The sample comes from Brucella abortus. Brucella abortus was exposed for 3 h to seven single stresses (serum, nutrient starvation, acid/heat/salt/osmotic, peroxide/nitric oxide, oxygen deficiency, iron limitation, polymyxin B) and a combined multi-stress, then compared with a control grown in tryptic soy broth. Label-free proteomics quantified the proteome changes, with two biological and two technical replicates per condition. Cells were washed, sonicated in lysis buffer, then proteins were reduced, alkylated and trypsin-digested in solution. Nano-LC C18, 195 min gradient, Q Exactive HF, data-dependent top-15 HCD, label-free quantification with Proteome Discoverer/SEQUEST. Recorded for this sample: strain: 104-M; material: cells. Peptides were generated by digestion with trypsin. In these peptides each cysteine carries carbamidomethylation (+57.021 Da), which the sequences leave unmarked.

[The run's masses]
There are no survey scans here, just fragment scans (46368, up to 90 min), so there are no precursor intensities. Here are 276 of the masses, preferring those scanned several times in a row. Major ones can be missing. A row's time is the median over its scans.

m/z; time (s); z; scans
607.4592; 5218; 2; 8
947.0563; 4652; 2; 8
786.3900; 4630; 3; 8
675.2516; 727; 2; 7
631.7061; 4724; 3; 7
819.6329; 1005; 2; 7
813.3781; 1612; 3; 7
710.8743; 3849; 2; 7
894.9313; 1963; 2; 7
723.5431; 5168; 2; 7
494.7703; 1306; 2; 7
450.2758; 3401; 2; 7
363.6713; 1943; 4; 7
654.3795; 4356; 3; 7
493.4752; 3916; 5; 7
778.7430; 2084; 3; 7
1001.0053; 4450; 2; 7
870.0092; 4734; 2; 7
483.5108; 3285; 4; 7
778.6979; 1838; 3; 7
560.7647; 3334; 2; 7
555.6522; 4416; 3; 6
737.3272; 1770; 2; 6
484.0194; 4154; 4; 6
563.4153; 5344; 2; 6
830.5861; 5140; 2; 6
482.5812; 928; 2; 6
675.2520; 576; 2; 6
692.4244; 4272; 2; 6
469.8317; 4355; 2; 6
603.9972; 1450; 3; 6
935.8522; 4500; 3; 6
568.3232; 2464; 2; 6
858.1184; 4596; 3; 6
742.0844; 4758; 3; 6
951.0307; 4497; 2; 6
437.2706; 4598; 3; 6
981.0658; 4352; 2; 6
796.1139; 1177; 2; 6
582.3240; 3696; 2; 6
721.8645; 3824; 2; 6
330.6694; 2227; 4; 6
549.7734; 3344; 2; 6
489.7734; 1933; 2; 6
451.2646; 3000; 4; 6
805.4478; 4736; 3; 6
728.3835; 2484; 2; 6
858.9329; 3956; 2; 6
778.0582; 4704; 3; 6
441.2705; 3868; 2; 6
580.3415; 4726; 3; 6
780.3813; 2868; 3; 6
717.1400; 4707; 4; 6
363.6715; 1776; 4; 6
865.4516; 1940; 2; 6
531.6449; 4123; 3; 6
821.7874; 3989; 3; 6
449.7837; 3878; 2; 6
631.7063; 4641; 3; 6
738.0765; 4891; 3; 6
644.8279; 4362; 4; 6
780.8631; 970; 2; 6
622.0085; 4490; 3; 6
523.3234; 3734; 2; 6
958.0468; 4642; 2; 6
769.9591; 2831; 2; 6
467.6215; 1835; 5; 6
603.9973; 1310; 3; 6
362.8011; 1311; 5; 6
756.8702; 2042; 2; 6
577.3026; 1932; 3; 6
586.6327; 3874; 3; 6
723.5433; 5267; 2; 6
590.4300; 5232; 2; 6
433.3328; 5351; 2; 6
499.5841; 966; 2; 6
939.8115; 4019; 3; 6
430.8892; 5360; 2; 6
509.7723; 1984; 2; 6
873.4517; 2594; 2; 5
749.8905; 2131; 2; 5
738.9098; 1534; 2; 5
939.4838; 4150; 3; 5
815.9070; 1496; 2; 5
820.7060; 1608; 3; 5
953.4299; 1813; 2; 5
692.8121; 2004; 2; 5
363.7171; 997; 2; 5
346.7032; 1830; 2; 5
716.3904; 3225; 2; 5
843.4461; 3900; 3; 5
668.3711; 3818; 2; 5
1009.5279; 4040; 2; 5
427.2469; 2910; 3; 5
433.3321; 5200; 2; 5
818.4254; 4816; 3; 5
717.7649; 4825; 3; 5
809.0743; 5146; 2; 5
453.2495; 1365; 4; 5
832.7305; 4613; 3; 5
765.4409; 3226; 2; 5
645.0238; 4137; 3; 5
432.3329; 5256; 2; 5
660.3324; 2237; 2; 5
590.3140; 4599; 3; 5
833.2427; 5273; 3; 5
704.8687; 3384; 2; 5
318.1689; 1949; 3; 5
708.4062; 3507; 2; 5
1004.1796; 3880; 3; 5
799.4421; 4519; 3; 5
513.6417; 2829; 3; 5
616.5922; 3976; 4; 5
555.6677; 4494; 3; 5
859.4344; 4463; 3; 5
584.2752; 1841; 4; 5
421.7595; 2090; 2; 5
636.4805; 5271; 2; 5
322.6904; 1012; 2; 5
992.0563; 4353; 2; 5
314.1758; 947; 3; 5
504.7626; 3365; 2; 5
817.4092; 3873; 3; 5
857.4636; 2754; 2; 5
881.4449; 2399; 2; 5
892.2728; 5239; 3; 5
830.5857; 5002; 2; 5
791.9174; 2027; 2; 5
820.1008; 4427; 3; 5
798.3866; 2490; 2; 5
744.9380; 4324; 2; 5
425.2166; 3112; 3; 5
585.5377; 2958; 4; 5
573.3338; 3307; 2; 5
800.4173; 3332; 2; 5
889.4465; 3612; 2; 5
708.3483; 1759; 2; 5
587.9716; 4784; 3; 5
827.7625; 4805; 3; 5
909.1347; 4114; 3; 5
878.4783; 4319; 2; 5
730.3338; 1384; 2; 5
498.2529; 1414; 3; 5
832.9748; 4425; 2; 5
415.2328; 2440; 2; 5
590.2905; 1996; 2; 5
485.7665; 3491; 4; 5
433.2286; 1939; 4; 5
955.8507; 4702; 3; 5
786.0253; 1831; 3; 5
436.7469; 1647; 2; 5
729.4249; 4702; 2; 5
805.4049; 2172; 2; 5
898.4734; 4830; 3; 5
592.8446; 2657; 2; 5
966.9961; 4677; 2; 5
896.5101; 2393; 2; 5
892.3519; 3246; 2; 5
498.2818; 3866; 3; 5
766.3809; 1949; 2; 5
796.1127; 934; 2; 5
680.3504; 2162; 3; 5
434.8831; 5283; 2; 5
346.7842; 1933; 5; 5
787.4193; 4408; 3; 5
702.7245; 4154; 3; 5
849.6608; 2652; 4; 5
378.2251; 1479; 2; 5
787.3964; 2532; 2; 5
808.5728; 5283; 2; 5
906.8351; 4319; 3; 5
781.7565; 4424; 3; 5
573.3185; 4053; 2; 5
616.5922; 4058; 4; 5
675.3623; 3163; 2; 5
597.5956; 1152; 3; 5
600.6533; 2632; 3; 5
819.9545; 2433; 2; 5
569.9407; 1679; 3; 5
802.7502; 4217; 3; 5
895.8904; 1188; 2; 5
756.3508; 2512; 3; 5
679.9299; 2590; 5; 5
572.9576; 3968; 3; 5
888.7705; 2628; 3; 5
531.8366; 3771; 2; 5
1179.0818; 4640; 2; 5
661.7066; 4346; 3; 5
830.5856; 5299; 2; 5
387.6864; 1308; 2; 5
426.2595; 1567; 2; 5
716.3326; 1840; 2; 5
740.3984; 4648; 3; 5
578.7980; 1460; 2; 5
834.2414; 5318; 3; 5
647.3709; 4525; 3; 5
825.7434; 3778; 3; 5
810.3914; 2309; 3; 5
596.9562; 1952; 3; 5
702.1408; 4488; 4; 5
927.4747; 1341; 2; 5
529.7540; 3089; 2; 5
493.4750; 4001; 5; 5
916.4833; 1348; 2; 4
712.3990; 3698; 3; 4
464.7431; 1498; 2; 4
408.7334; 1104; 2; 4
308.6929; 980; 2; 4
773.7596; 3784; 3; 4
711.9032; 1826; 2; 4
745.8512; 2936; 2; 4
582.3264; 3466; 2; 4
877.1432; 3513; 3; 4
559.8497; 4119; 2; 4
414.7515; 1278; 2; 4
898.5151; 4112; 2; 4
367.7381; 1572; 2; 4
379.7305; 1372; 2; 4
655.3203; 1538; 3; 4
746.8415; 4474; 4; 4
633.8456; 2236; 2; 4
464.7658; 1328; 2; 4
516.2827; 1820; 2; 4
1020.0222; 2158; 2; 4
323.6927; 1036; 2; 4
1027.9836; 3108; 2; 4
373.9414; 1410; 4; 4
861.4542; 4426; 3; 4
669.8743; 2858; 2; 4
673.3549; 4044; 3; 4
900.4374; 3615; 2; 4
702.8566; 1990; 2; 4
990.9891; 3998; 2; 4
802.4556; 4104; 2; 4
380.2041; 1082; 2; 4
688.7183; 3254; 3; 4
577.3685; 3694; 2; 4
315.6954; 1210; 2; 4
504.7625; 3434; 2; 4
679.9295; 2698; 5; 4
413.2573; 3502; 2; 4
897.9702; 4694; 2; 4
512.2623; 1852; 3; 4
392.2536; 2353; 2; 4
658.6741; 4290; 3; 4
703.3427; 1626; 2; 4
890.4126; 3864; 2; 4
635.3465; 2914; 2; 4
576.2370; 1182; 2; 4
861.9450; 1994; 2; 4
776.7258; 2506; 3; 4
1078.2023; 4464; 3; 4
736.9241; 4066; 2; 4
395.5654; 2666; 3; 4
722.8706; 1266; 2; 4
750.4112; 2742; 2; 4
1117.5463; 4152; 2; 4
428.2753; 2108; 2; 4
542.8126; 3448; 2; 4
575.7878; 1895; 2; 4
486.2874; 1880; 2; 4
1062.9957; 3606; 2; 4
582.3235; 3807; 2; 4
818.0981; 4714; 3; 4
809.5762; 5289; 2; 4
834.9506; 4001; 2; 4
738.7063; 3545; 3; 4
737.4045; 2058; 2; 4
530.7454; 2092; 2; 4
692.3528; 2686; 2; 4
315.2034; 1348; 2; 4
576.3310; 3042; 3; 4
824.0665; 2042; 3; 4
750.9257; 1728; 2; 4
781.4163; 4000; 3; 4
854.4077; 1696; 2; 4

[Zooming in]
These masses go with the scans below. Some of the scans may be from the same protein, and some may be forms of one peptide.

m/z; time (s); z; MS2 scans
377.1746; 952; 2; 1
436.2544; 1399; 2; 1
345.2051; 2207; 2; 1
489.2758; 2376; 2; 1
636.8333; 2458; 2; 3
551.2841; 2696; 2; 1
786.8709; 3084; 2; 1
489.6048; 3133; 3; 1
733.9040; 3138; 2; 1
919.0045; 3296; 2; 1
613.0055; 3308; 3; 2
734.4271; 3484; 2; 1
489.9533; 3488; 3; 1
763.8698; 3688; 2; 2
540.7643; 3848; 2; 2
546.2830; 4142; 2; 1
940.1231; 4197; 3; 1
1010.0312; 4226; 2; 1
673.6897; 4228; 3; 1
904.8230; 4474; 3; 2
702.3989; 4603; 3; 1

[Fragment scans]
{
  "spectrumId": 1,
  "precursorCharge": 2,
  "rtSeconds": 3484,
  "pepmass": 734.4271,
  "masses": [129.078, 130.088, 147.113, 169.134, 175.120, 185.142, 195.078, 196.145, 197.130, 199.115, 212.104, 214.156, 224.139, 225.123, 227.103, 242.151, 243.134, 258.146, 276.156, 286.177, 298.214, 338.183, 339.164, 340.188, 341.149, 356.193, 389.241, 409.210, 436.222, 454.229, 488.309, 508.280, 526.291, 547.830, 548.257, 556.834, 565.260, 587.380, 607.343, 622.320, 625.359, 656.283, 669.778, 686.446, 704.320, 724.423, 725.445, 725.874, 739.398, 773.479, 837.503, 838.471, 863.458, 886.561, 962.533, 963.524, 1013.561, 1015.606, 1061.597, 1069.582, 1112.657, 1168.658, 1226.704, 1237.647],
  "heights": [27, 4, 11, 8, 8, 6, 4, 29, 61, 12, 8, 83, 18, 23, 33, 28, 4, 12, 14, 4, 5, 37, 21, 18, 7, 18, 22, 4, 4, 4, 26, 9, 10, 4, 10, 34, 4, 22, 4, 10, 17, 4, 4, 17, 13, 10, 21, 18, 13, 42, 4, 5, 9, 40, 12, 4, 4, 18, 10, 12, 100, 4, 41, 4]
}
Peak annotations:
130.088  y1-NH3
147.113  y1
212.104  internal NP
214.156  a2
224.139  b2-H2O
225.123  b2-NH3
227.103  internal PE
242.151  b2
243.134  internal EL
258.146  y2-H2O
276.156  y2
286.177  internal SVV
298.214  internal VVV
338.183  b3-H2O
339.164  b3-NH3
340.188  internal PEL
341.149  internal NPE
356.193  b3
389.241  y3
436.222  b4-NH3
454.229  internal INPE
488.309  y4
526.291  internal PELSV
547.830  y10-H2O^2+
556.834  y10^2+
565.260  b5-NH3
587.380  y5
625.359  internal PELSVV
686.446  y6
773.479  y7
863.458  b8-H2O
886.561  y8
962.533  b9-H2O
963.524  b9-NH3
1015.606  y9
1061.597  b10-H2O
1112.657  y10
1226.704  y11
What it could be:
1. QINPELSVVVLEK [0.99]
Protein: Electron transfer flavoprotein-ubiquinone oxidoreductase (BruAb1_0640, Q57EB9)

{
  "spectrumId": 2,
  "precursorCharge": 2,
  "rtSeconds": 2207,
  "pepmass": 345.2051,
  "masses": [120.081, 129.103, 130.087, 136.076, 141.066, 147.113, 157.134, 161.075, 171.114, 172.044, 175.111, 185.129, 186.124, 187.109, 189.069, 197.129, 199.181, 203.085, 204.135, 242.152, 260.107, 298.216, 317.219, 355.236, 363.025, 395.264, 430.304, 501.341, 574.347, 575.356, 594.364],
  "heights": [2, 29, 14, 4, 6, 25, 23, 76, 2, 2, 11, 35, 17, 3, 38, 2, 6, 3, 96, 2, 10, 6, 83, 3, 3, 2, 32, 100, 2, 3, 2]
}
Peak annotations:
129.103  y1-H2O
130.087  y1-NH3
147.113  y1
157.134  internal AL-CO
161.075  a2
171.114  internal LG
185.129  internal AL
186.124  y2-H2O
187.109  y2-NH3
189.069  b2
203.085  internal MA
204.135  y2
260.107  b3
298.216  internal ALL
317.219  y3
355.236  internal ALLG
430.304  y4
501.341  y5
What it could be:
1. GMALLGK [0.99]
Protein: Electron transfer flavoprotein-ubiquinone oxidoreductase (BruAb1_0640, Q57EB9)

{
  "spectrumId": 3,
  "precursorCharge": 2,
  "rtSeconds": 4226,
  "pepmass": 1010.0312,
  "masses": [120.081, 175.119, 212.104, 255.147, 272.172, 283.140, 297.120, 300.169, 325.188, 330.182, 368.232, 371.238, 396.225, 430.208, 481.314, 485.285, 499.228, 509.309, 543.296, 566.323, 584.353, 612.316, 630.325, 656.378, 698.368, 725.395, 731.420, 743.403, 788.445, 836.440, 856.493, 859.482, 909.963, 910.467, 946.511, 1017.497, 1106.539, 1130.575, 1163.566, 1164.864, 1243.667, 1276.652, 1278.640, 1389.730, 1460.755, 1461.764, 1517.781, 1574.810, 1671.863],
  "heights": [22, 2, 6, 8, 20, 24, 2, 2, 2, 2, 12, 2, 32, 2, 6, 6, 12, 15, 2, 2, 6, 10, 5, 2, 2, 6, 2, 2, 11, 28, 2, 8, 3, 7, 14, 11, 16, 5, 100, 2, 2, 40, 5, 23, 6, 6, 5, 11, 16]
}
Peak annotations:
120.081  imm(F)
175.119  y1
212.104  internal PGG
255.147  y2-NH3
272.172  y2
283.140  internal PGGA
330.182  b3-H2O
371.238  y3
396.225  internal PGGAL
485.285  y4
509.309  internal PGGALI
584.353  y5
612.316  b7-H2O
630.325  b7
725.395  b8-H2O
731.420  y6
743.403  b8
788.445  y7
836.440  y17^2+
856.493  b9
859.482  y8
909.963  y18^2+
946.511  y9
1106.539  y10
1163.566  y11
1276.652  y12
1389.730  y13
1460.755  y14
1461.764  y14 isotope
1517.781  y15
1574.810  y16
1671.863  y17
What it could be:
1. LSFPGGALIGCSAGFVNVPR [0.99]
Protein: Electron transfer flavoprotein-ubiquinone oxidoreductase (BruAb1_0640, Q57EB9)

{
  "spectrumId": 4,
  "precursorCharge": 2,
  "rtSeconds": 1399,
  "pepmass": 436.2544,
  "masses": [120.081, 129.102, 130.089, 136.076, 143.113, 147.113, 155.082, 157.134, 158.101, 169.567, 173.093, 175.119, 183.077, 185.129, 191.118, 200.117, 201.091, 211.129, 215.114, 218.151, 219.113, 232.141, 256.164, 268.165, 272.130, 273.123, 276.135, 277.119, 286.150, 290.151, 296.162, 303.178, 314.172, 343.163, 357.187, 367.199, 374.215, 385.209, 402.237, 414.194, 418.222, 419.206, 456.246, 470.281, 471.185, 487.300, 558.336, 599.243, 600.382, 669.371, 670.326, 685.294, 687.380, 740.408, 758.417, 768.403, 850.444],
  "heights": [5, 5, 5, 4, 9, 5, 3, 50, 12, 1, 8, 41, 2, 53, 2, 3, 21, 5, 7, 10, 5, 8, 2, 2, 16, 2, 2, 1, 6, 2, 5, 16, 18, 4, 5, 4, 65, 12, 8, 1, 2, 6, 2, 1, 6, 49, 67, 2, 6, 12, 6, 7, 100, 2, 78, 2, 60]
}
Peak annotations:
157.134  a2
175.119  y1
185.129  b2
215.114  y2-NH3
232.141  y2
256.164  internal AIA
286.150  y3-NH3
296.162  b3-H2O
303.178  y3
314.172  b3
357.187  y4-NH3
367.199  b4-H2O
374.215  y4
385.209  b4
487.300  y5
558.336  y6
669.371  y7-H2O
687.380  y7
740.408  y8-H2O
758.417  y8
What it could be:
1. IAEAIAAGR [0.99]
Protein: Electron transfer flavoprotein-ubiquinone oxidoreductase (BruAb1_0640, Q57EB9)

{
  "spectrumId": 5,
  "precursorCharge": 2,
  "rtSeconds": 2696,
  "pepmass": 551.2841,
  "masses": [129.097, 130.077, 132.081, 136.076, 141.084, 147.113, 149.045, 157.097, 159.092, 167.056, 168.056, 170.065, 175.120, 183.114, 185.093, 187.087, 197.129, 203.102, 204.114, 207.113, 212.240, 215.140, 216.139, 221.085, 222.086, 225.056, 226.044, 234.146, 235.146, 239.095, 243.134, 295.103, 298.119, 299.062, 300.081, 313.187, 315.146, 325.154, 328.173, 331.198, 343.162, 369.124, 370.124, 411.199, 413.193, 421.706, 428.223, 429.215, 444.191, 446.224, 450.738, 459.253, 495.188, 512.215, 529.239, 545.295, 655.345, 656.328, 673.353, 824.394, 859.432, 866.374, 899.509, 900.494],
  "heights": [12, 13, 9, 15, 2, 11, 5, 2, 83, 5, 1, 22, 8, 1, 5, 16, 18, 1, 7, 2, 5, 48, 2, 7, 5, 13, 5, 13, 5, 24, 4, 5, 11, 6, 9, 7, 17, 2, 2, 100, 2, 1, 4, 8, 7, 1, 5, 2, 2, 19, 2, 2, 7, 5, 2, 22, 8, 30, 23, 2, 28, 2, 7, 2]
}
Peak annotations:
147.113  y1
157.097  internal PS-CO
159.092  imm(W)
185.093  internal PS
215.140  a2
234.146  y2
243.134  b2
313.187  y3-H2O
315.146  internal WQ
328.173  y6-H2O^2+
331.198  y3
343.162  internal QVD
411.199  b3-H2O
421.706  y7-NH3^2+
429.215  b3
446.224  y4
529.239  internal WQVD
545.295  y5
655.345  y6-H2O
673.353  y6
859.432  y7
What it could be:
1. ELWQVDPSK [0.99]
Protein: Electron transfer flavoprotein-ubiquinone oxidoreductase (BruAb1_0640, Q57EB9)

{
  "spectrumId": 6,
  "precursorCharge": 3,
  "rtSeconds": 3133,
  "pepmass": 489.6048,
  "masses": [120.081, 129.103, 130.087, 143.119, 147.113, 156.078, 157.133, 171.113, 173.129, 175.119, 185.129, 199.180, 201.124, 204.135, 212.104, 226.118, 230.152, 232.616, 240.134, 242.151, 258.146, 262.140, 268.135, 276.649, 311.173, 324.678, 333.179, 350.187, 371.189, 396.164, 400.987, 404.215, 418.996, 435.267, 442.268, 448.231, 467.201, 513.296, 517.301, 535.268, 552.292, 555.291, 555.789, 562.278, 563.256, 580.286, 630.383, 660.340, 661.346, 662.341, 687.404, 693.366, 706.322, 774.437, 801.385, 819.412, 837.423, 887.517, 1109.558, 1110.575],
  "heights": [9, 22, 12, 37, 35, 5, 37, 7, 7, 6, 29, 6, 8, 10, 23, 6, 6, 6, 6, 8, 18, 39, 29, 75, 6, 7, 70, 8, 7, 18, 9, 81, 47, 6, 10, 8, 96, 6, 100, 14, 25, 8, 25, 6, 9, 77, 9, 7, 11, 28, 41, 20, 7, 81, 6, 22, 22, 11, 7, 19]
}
Peak annotations:
129.103  y1-H2O
130.087  y1-NH3
143.119  internal GI-CO
147.113  y1
157.133  internal AI-CO
171.113  internal GI
173.129  internal LS-CO
185.129  internal AI
201.124  internal LS
240.134  internal LSG-H2O
258.146  internal LSG
262.140  y2
333.179  y3
396.164  b4
404.215  y4
467.201  b5
517.301  y5
552.292  a6
562.278  b6-H2O
563.256  b6-NH3
580.286  b6
630.383  y6
687.404  y7
693.366  b7
774.437  y8
819.412  b9-H2O
837.423  b9
887.517  y9
What it could be:
1. GSHNAILSGILAADK [0.99]
Protein: Electron transfer flavoprotein-ubiquinone oxidoreductase (BruAb1_0640, Q57EB9)

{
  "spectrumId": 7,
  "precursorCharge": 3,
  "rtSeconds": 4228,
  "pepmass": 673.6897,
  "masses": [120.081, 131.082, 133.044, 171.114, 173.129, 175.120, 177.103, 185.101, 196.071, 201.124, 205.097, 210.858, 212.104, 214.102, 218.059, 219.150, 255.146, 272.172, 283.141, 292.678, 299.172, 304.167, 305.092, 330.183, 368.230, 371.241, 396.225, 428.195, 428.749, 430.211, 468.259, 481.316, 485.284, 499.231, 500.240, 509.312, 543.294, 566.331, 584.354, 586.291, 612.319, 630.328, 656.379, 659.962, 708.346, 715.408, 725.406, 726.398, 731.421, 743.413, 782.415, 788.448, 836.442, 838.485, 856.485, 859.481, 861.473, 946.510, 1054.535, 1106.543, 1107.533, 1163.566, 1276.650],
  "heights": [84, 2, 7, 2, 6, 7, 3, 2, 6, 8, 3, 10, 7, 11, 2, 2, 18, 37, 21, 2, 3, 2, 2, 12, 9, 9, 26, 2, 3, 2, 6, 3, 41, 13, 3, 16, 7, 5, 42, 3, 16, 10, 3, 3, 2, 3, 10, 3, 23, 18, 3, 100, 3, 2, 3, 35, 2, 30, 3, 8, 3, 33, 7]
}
The same neutral mass as scan 3, in a different charge state and at about the same time. Shared peaks include that scan's y6, y7, y8, y9, y10, y11, y12 and y17^2+.
Peak annotations:
120.081  imm(F)
133.044  imm(C(cam))
171.114  internal IG
173.129  a2
175.120  y1
177.103  internal GF-CO
201.124  b2
205.097  internal GF
212.104  internal PGG
218.059  internal GC
255.146  y2-NH3
272.172  y2
283.141  internal PGGA
292.678  y5^2+
299.172  internal GGAL
304.167  internal GFV
305.092  internal GCS
330.183  b3-H2O
371.241  y3
396.225  internal PGGAL
468.259  y4-NH3
485.284  y4
509.312  internal PGGALI
584.354  y5
612.319  b7-H2O
630.328  b7
725.406  b8-H2O
731.421  y6
743.413  b8
788.448  y7
836.442  y17^2+
838.485  b9-H2O
859.481  y8
946.510  y9
1106.543  y10
1163.566  y11
1276.650  y12
What it could be:
1. LSFPGGALIGCSAGFVNVPR [0.99]
Protein: Electron transfer flavoprotein-ubiquinone oxidoreductase (BruAb1_0640, Q57EB9)

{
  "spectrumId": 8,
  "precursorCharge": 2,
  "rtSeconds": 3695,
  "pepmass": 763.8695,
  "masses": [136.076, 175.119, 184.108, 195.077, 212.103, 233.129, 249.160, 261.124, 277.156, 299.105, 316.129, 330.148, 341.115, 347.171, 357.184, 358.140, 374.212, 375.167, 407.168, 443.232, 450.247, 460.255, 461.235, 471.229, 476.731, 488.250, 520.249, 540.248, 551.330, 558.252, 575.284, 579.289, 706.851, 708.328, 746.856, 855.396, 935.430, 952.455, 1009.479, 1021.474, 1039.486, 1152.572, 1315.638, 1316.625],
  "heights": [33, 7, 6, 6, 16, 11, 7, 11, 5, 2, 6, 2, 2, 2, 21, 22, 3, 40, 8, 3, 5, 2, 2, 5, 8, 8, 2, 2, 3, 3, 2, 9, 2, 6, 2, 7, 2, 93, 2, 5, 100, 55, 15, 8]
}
Peak annotations:
136.076  imm(Y)
175.119  y1
184.108  a2
195.077  b2-NH3
212.103  b2
233.129  internal PY-CO
249.160  internal YL-CO
261.124  internal PY
277.156  internal YL
347.171  a3
358.140  b3-NH3
374.212  internal PYL
375.167  b3
450.247  y3
460.255  a4
471.229  b4-NH3
476.731  y7^2+
488.250  b4
520.249  y8^2+
558.252  b5-NH3
575.284  b5
579.289  y4
706.851  y11^2+
708.328  y5
855.396  y6
935.430  y7-NH3
952.455  y7
1021.474  y8-H2O
1039.486  y8
1152.572  y9
1315.638  y10
What it could be:
1. NPYLSPFEEFQR [0.99]
Protein: Electron transfer flavoprotein-ubiquinone oxidoreductase (BruAb1_0640, Q57EB9)

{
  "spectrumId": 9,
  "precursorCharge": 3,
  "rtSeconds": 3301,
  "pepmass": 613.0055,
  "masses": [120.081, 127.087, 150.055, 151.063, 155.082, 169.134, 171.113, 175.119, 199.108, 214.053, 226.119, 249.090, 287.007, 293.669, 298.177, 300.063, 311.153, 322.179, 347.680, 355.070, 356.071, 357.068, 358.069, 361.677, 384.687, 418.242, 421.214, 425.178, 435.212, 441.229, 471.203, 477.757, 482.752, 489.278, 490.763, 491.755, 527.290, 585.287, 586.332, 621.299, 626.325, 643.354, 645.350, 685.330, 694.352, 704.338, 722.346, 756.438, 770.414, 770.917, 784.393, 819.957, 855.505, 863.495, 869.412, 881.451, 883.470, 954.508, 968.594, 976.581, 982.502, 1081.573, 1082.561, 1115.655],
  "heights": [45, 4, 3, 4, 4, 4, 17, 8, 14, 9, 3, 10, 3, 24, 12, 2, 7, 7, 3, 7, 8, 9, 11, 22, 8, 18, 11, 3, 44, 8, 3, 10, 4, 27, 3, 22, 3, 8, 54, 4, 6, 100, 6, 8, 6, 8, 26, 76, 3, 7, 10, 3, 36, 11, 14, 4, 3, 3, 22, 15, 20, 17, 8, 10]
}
Peak annotations:
120.081  imm(F)
127.087  internal GP-CO
155.082  internal GP
171.113  a2
175.119  y1
199.108  b2
226.119  internal GPA
293.669  y6^2+
298.177  b3
322.179  y7^2+
361.677  b7^2+
418.242  y4
425.178  internal TADH
435.212  b8^2+
471.203  internal ADHF
482.752  b9-H2O^2+
489.278  y5
491.755  b9^2+
585.287  b6
586.332  y6
621.299  internal PVTADH
626.325  y7-NH3
643.354  y7
694.352  a7
704.338  b7-H2O
722.346  b7
756.438  y8
770.414  y15^2+
819.957  y16^2+
855.505  y9
869.412  b8
954.508  a9
968.594  y10
982.502  b9
1081.573  b10
1115.655  y11
What it could be:
1. TPVTADHFLVLGPAGSVR [0.99]
Protein: Electron transfer flavoprotein-ubiquinone oxidoreductase (BruAb1_0640, Q57EB9)

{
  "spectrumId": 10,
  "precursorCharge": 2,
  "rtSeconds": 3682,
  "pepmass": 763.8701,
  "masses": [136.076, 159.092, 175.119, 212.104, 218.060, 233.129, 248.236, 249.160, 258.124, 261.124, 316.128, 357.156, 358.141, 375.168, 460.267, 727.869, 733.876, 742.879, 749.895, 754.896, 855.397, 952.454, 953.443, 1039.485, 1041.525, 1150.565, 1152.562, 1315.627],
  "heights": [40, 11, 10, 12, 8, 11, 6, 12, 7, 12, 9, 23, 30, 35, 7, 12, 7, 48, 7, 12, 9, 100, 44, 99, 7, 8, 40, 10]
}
Same precursor as scan 8 and at about the same time. The peaks in common include that scan's b2, b3, y1, y6, y7, y8, y9 and y10.
Peak annotations:
136.076  imm(Y)
175.119  y1
212.104  b2
233.129  internal PY-CO
261.124  internal PY
357.156  b3-H2O
358.141  b3-NH3
375.168  b3
855.397  y6
952.454  y7
1039.485  y8
1152.562  y9
1315.627  y10
What it could be:
1. NPYLSPFEEFQR [0.99]
Protein: Electron transfer flavoprotein-ubiquinone oxidoreductase (BruAb1_0640, Q57EB9)

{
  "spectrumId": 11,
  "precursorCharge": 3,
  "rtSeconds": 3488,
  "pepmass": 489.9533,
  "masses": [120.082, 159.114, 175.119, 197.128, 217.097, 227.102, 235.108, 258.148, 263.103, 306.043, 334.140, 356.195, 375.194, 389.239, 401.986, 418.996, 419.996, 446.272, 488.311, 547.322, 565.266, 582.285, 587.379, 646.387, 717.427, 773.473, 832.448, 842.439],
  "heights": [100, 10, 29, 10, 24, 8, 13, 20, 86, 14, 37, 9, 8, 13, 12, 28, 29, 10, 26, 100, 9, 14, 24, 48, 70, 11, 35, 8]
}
The same neutral mass as scan 1, at another charge and at about the same time. The peaks in common include scan 1's b3, y3, y4, y5 and y7.
Peak annotations:
258.148  y2-H2O
356.195  b3
389.239  y3
488.311  y4
565.266  b5-NH3
582.285  b5
587.379  y5
773.473  y7
What it could be:
1. QINPELSVVVLEK [0.99]
Protein: Electron transfer flavoprotein-ubiquinone oxidoreductase (BruAb1_0640, Q57EB9)

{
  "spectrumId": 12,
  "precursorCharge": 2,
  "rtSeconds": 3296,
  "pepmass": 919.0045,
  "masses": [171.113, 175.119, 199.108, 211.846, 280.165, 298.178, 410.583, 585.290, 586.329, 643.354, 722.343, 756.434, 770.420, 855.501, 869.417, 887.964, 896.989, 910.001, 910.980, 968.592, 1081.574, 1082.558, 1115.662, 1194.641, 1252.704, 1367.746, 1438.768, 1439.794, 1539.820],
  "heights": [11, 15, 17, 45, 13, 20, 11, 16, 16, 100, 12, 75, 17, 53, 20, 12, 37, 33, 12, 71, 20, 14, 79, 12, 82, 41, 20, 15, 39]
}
Same neutral mass as scan 9, at another charge and at about the same time. Shared peaks include scan 9's y1, y6, y7, y8, y9, y10, y11 and y15^2+.
Peak annotations:
171.113  a2
175.119  y1
199.108  b2
280.165  b3-H2O
298.178  b3
585.290  b6
586.329  y6
643.354  y7
722.343  b7
756.434  y8
770.420  y15^2+
855.501  y9
869.417  b8
910.001  precursor-H2O^2+
968.592  y10
1081.574  b10
1115.662  y11
1194.641  b11
1252.704  y12
1367.746  y13
1438.768  y14
1539.820  y15
What it could be:
1. TPVTADHFLVLGPAGSVR [0.99]
Protein: Electron transfer flavoprotein-ubiquinone oxidoreductase (BruAb1_0640, Q57EB9)

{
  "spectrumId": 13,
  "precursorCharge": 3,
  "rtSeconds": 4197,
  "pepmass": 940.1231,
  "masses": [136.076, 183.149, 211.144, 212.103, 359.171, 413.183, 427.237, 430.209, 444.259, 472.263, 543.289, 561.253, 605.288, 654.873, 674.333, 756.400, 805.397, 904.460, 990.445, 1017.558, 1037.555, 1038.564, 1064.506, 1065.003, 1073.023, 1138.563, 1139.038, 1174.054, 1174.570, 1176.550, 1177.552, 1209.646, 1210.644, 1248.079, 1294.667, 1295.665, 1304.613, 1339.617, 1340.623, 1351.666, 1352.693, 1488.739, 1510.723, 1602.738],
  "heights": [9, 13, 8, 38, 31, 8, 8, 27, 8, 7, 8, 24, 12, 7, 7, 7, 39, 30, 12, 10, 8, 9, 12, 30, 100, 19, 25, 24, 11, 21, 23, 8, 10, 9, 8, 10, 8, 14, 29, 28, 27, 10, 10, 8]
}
Peak annotations:
136.076  imm(Y)
183.149  a2
211.144  b2
212.103  internal PN
359.171  internal PNF
430.209  internal PNFA
444.259  a4
472.263  b4
543.289  b5
561.253  internal PNFAM
605.288  y5
674.333  b6
805.397  y7
904.460  y8
1017.558  y9
1064.506  y19-NH3^2+
1065.003  y19-NH3^2+ isotope
1073.023  y19^2+
1174.054  y21^2+
1294.667  y11
1295.665  y11 isotope
1304.613  y23^2+
1351.666  y12
1488.739  y13
What it could be:
1. LPNFAMPSLMNNHGNYIVSLGNVCR [0.90]
Protein: Electron transfer flavoprotein-ubiquinone oxidoreductase (BruAb1_0640, Q57EB9)

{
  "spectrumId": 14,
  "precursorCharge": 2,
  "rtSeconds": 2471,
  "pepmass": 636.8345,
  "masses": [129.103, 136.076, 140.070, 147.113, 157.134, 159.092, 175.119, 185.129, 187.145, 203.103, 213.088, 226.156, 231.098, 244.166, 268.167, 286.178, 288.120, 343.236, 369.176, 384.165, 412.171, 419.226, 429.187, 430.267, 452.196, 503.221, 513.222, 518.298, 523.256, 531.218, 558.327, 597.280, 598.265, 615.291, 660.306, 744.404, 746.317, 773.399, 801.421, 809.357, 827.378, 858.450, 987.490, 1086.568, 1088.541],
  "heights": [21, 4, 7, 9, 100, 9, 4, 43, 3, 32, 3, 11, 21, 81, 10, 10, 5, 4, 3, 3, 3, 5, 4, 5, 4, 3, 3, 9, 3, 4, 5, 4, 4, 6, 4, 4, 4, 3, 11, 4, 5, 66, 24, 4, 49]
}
Peak annotations:
129.103  y1-H2O
147.113  y1
157.134  a2
159.092  imm(W)
185.129  b2
203.103  internal TE-CO
213.088  internal TE-H2O
226.156  y2-H2O
231.098  internal TE
244.166  y2
268.167  b3-H2O
286.178  b3
288.120  internal TEG
343.236  y3
429.187  internal GGWQ
430.267  y4
558.327  y5
744.404  y6
801.421  y7
858.450  y8
987.490  y9
1088.541  y10
What it could be:
1. AITEGGWQSVPK [0.99]
Protein: Electron transfer flavoprotein-ubiquinone oxidoreductase (BruAb1_0640, Q57EB9)

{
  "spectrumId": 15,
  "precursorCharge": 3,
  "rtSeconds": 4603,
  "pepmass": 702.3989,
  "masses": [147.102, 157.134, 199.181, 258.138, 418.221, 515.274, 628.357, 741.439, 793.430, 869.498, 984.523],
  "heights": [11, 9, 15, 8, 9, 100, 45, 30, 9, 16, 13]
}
Peak annotations:
199.181  a2
258.138  y4^2+
418.221  y3
515.274  y4
628.357  y5
741.439  y6
869.498  y7
984.523  y8
What it could be:
1. ILSGAVVDPVGIDQLLPGWR [0.90]
Protein: Electron transfer flavoprotein-ubiquinone oxidoreductase (BruAb1_0640, Q57EB9)

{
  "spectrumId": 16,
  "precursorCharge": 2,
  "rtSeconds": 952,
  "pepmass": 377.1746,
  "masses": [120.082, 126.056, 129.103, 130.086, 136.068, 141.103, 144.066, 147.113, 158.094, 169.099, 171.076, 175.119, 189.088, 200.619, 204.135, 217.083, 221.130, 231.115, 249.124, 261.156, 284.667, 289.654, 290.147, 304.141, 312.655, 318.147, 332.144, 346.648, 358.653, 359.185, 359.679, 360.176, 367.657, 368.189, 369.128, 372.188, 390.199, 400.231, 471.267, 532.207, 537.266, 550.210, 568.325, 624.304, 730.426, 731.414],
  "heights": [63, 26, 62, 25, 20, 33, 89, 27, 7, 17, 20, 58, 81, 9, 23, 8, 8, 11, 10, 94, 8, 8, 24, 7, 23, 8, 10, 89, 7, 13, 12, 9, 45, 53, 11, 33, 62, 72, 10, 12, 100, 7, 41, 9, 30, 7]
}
Peak annotations:
120.082  imm(F)
129.103  y1-H2O
130.086  y1-NH3
147.113  y1
189.088  a2
204.135  y2
217.083  b2
261.156  y3
372.188  y4-H2O
390.199  y4
532.207  b5-H2O
537.266  y5
What it could be:
1. DTFEGGK [0.99]
Protein: Electron transfer flavoprotein-ubiquinone oxidoreductase (BruAb1_0640, Q57EB9)

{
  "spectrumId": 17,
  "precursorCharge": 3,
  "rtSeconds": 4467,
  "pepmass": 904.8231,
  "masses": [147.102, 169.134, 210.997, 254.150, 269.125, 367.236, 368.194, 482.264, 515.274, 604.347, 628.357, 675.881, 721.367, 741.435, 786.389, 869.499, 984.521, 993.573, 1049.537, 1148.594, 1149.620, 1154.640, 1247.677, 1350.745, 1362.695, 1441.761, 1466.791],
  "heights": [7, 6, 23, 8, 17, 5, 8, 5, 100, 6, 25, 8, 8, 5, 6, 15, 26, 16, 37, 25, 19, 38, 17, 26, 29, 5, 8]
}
Relative to scan 15, the neutral mass is about 607.27 Da heavier. Recurring here: scan 15's y4, y5, y6, y7 and y8.
Peak annotations:
254.150  internal PVG
367.236  internal PVGI
482.264  internal PVGID
515.274  y4
628.357  y5
675.881  y12^2+
721.367  b8
741.435  y6
869.499  y7
984.521  y8
1049.537  b12
1148.594  b13
1154.640  y10
1247.677  b14
1350.745  y12
1362.695  b15
1441.761  b16-H2O
What it could be:
1. GGEVGAHILSGAVVDPVGIDQLLPGWR [0.90]
Protein: Electron transfer flavoprotein-ubiquinone oxidoreductase (BruAb1_0640, Q57EB9)

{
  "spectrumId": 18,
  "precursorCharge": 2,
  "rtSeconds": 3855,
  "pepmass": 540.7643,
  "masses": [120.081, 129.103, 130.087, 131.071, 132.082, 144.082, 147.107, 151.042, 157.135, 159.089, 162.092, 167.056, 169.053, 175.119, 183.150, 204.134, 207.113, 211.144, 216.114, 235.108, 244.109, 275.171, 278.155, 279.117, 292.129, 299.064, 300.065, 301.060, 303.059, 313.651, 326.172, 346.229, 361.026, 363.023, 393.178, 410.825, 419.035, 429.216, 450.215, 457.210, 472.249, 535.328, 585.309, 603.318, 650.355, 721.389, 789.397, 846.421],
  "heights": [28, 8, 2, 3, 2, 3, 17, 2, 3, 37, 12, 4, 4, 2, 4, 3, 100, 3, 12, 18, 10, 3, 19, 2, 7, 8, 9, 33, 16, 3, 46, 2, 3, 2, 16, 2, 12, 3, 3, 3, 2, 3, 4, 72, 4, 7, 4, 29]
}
Peak annotations:
120.081  imm(F)
129.103  y1-H2O
130.087  y1-NH3
159.089  imm(W)
183.150  internal PL-CO
207.113  a2
211.144  internal PL
216.114  internal GW-CO
235.108  b2
244.109  internal GW
278.155  y2
292.129  b3
326.172  internal PLD
393.178  y3
457.210  internal PLDM
585.309  y5-H2O
603.318  y5
789.397  y6
846.421  y7
What it could be:
1. SFGWPLDMK [0.99]
Protein: Electron transfer flavoprotein-ubiquinone oxidoreductase (BruAb1_0640, Q57EB9)

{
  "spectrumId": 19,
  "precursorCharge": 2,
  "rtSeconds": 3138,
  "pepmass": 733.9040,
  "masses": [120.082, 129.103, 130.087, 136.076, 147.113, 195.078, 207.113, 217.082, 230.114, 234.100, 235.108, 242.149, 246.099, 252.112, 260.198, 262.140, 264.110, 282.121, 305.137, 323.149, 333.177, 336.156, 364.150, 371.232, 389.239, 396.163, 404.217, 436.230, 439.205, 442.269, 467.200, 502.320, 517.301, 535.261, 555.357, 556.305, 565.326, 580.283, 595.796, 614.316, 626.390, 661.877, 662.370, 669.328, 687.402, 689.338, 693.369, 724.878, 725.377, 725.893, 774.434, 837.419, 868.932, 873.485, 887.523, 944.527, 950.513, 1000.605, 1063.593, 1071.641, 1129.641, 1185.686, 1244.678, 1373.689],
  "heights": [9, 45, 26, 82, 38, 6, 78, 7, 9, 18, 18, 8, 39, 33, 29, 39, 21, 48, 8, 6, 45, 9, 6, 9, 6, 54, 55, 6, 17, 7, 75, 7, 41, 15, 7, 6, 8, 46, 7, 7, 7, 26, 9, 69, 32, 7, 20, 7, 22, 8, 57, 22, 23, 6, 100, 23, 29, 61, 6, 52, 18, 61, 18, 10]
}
Same neutral mass as scan 6, at another charge and at about the same time. Recurring here: that scan's y1, y2, y3, y4, y5, y7, y8 and y9.
Peak annotations:
129.103  y1-H2O
130.087  y1-NH3
147.113  y1
252.112  internal HN
262.140  y2
264.110  b3-H2O
282.121  b3
323.149  internal HNA
333.177  y3
371.232  internal ILSG
396.163  b4
404.217  y4
436.230  internal HNAI
439.205  a5
467.200  b5
517.301  y5
580.283  b6
661.877  y13^2+
687.402  y7
693.369  b7
774.434  y8
837.419  b9
887.523  y9
950.513  b10
1000.605  y10
1063.593  b11
1071.641  y11
1185.686  y12
What it could be:
1. GSHNAILSGILAADK [0.99]
Protein: Electron transfer flavoprotein-ubiquinone oxidoreductase (BruAb1_0640, Q57EB9)

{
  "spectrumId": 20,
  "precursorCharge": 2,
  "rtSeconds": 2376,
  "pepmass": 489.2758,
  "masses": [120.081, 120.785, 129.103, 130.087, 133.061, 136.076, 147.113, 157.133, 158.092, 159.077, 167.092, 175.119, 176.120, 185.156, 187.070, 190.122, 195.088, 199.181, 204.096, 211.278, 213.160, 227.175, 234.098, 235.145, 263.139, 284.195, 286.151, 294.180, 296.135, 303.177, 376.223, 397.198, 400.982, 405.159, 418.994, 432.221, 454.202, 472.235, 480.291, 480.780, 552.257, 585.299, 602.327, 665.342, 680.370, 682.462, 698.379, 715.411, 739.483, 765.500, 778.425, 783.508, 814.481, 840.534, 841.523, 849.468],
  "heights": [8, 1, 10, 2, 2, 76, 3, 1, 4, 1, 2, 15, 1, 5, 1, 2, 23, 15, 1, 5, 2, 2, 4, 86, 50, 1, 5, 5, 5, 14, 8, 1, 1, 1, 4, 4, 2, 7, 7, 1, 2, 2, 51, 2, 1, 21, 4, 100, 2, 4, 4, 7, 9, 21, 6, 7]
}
Peak annotations:
136.076  imm(Y)
158.092  y1-NH3
159.077  internal GE-CO
175.119  y1
176.120  y1 isotope
187.070  internal GE
199.181  internal LI-CO
213.160  internal VL
227.175  internal LI
235.145  a2
263.139  b2
284.195  internal LIG
286.151  y3-NH3
303.177  y3
376.223  b3
432.221  y4
585.299  y6-NH3
602.327  y6
698.379  y7-NH3
715.411  y7
814.481  y8
What it could be:
1. YVLIGEGAR [0.99]
Protein: Electron transfer flavoprotein-ubiquinone oxidoreductase (BruAb1_0640, Q57EB9)

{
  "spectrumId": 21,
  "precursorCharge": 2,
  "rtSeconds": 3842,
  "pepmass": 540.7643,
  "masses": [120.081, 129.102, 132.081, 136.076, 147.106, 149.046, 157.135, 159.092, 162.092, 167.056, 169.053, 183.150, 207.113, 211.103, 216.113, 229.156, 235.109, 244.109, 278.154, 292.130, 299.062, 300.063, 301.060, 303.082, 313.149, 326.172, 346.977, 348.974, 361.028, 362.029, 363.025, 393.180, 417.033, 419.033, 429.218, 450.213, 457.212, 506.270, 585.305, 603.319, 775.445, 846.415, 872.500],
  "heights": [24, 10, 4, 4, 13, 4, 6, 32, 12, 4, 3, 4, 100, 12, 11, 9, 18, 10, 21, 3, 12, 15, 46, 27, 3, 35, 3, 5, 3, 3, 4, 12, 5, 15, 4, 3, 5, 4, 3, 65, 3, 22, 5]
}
The same precursor as scan 18 and at about the same time. Recurring here: that scan's b2, b3, y2, y3, y5 and y7.
Peak annotations:
120.081  imm(F)
129.102  y1-H2O
159.092  imm(W)
207.113  a2
216.113  internal GW-CO
235.109  b2
244.109  internal GW
278.154  y2
292.130  b3
326.172  internal PLD
393.180  y3
457.212  internal PLDM
506.270  y4
585.305  y5-H2O
603.319  y5
846.415  y7
What it could be:
1. SFGWPLDMK [0.99]
Protein: Electron transfer flavoprotein-ubiquinone oxidoreductase (BruAb1_0640, Q57EB9)

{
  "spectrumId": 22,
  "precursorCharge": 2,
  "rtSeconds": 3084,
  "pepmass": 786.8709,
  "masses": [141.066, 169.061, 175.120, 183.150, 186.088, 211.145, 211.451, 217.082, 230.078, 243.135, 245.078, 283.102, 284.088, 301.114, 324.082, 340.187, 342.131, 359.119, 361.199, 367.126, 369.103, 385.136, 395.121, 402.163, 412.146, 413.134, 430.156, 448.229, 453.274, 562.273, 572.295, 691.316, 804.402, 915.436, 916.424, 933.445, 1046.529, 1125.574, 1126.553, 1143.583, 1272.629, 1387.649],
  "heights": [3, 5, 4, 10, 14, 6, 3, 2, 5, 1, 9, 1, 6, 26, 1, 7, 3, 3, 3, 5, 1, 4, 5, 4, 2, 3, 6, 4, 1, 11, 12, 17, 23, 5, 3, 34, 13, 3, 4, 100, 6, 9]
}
Peak annotations:
169.061  b2-NH3
175.120  y1
183.150  internal PI-CO
186.088  b2
211.145  internal PI
217.082  internal DE-CO
230.078  internal ND
243.135  internal IE
245.078  internal DE
283.102  b3-H2O
284.088  b3-NH3
301.114  b3
340.187  internal EPI
342.131  internal DEP
359.119  internal NDE
361.199  y2
402.163  a4
412.146  b4-H2O
413.134  b4-NH3
430.156  b4
448.229  y3
453.274  internal PIEI
562.273  y4
572.295  y9^2+
691.316  y5
804.402  y6
915.436  y7-H2O
916.424  y7-NH3
933.445  y7
1046.529  y8
1125.574  y9-H2O
1126.553  y9-NH3
1143.583  y9
1272.629  y10
1387.649  y11
What it could be:
1. ANDEPIEIENSWR [0.99]
Protein: Electron transfer flavoprotein-ubiquinone oxidoreductase (BruAb1_0640, Q57EB9)

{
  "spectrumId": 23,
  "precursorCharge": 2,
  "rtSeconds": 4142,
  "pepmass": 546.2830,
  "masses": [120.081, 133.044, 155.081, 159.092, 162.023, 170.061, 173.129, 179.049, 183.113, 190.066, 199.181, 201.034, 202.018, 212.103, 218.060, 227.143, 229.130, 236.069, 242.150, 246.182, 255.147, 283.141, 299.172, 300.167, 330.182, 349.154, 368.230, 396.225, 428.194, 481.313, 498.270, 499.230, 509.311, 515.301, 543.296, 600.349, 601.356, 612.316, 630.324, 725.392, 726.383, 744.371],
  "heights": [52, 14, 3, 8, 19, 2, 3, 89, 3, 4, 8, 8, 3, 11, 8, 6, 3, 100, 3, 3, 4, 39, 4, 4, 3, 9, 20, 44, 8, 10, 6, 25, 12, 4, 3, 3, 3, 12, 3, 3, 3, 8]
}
Relative to scan 7, the neutral mass is about 927.50 Da lighter. The peaks in common include scan 7's b7. Shifted by that mass: scan 7's y10 to 179.049 (y1 here), y11 to 236.069 (y2 here), y12 to 349.154 (y3 here).
Peak annotations:
120.081  imm(F)
133.044  imm(C(cam))
155.081  internal PG
173.129  a2
179.049  y1
183.113  b2-H2O
212.103  internal PGG
218.060  y2-H2O
236.069  y2
242.150  internal GAL
283.141  internal PGGA
299.172  internal GGAL
330.182  b3-H2O
349.154  y3
396.225  internal PGGAL
509.311  internal PGGALI
612.316  b7-H2O
630.324  b7
725.392  b8-H2O
744.371  y8
What it could be:
1. LSFPGGALIGC [0.99]
Protein: Electron transfer flavoprotein-ubiquinone oxidoreductase (BruAb1_0640, Q57EB9)

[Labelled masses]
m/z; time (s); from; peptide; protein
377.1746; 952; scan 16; DTFEGGK; Electron transfer flavoprotein-ubiquinone oxidoreductase (Q57EB9)
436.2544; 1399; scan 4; IAEAIAAGR; Electron transfer flavoprotein-ubiquinone oxidoreductase (Q57EB9)
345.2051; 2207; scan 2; GMALLGK; Electron transfer flavoprotein-ubiquinone oxidoreductase (Q57EB9)
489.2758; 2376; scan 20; YVLIGEGAR; Electron transfer flavoprotein-ubiquinone oxidoreductase (Q57EB9)
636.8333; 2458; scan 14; AITEGGWQSVPK; Electron transfer flavoprotein-ubiquinone oxidoreductase (Q57EB9)
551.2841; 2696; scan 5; ELWQVDPSK; Electron transfer flavoprotein-ubiquinone oxidoreductase (Q57EB9)
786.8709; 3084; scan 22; ANDEPIEIENSWR; Electron transfer flavoprotein-ubiquinone oxidoreductase (Q57EB9)
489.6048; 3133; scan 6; GSHNAILSGILAADK; Electron transfer flavoprotein-ubiquinone oxidoreductase (Q57EB9)
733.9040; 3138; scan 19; GSHNAILSGILAADK; Electron transfer flavoprotein-ubiquinone oxidoreductase (Q57EB9)
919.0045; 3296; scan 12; TPVTADHFLVLGPAGSVR; Electron transfer flavoprotein-ubiquinone oxidoreductase (Q57EB9)
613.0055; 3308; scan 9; TPVTADHFLVLGPAGSVR; Electron transfer flavoprotein-ubiquinone oxidoreductase (Q57EB9)
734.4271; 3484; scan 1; QINPELSVVVLEK; Electron transfer flavoprotein-ubiquinone oxidoreductase (Q57EB9)
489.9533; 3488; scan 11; QINPELSVVVLEK; Electron transfer flavoprotein-ubiquinone oxidoreductase (Q57EB9)
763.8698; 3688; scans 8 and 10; NPYLSPFEEFQR; Electron transfer flavoprotein-ubiquinone oxidoreductase (Q57EB9)
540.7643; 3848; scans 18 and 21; SFGWPLDMK; Electron transfer flavoprotein-ubiquinone oxidoreductase (Q57EB9)
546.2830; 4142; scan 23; LSFPGGALIGC; Electron transfer flavoprotein-ubiquinone oxidoreductase (Q57EB9)
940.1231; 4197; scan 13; LPNFAMPSLMNNHGNYIVSLGNVCR; Electron transfer flavoprotein-ubiquinone oxidoreductase (Q57EB9)
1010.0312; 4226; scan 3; LSFPGGALIGCSAGFVNVPR; Electron transfer flavoprotein-ubiquinone oxidoreductase (Q57EB9)
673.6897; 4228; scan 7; LSFPGGALIGCSAGFVNVPR; Electron transfer flavoprotein-ubiquinone oxidoreductase (Q57EB9)
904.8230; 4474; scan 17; GGEVGAHILSGAVVDPVGIDQLLPGWR; Electron transfer flavoprotein-ubiquinone oxidoreductase (Q57EB9)
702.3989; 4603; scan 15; ILSGAVVDPVGIDQLLPGWR; Electron transfer flavoprotein-ubiquinone oxidoreductase (Q57EB9)

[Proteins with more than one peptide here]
- Scans 1, 2, 3, 4, 5, 6, 7, 8, 9, 10, 11, 12, 13, 14, 15, 16, 17, 18, 19, 20, 21, 22 and 23: 17 peptides of Electron transfer flavoprotein-ubiquinone oxidoreductase (BruAb1_0640, Q57EB9). These scans cover residues 35-74, 83-125, 178-193, 221-229, 238-246, 273-284, 293-299, 307-338 and 341-377 of its 563 residues.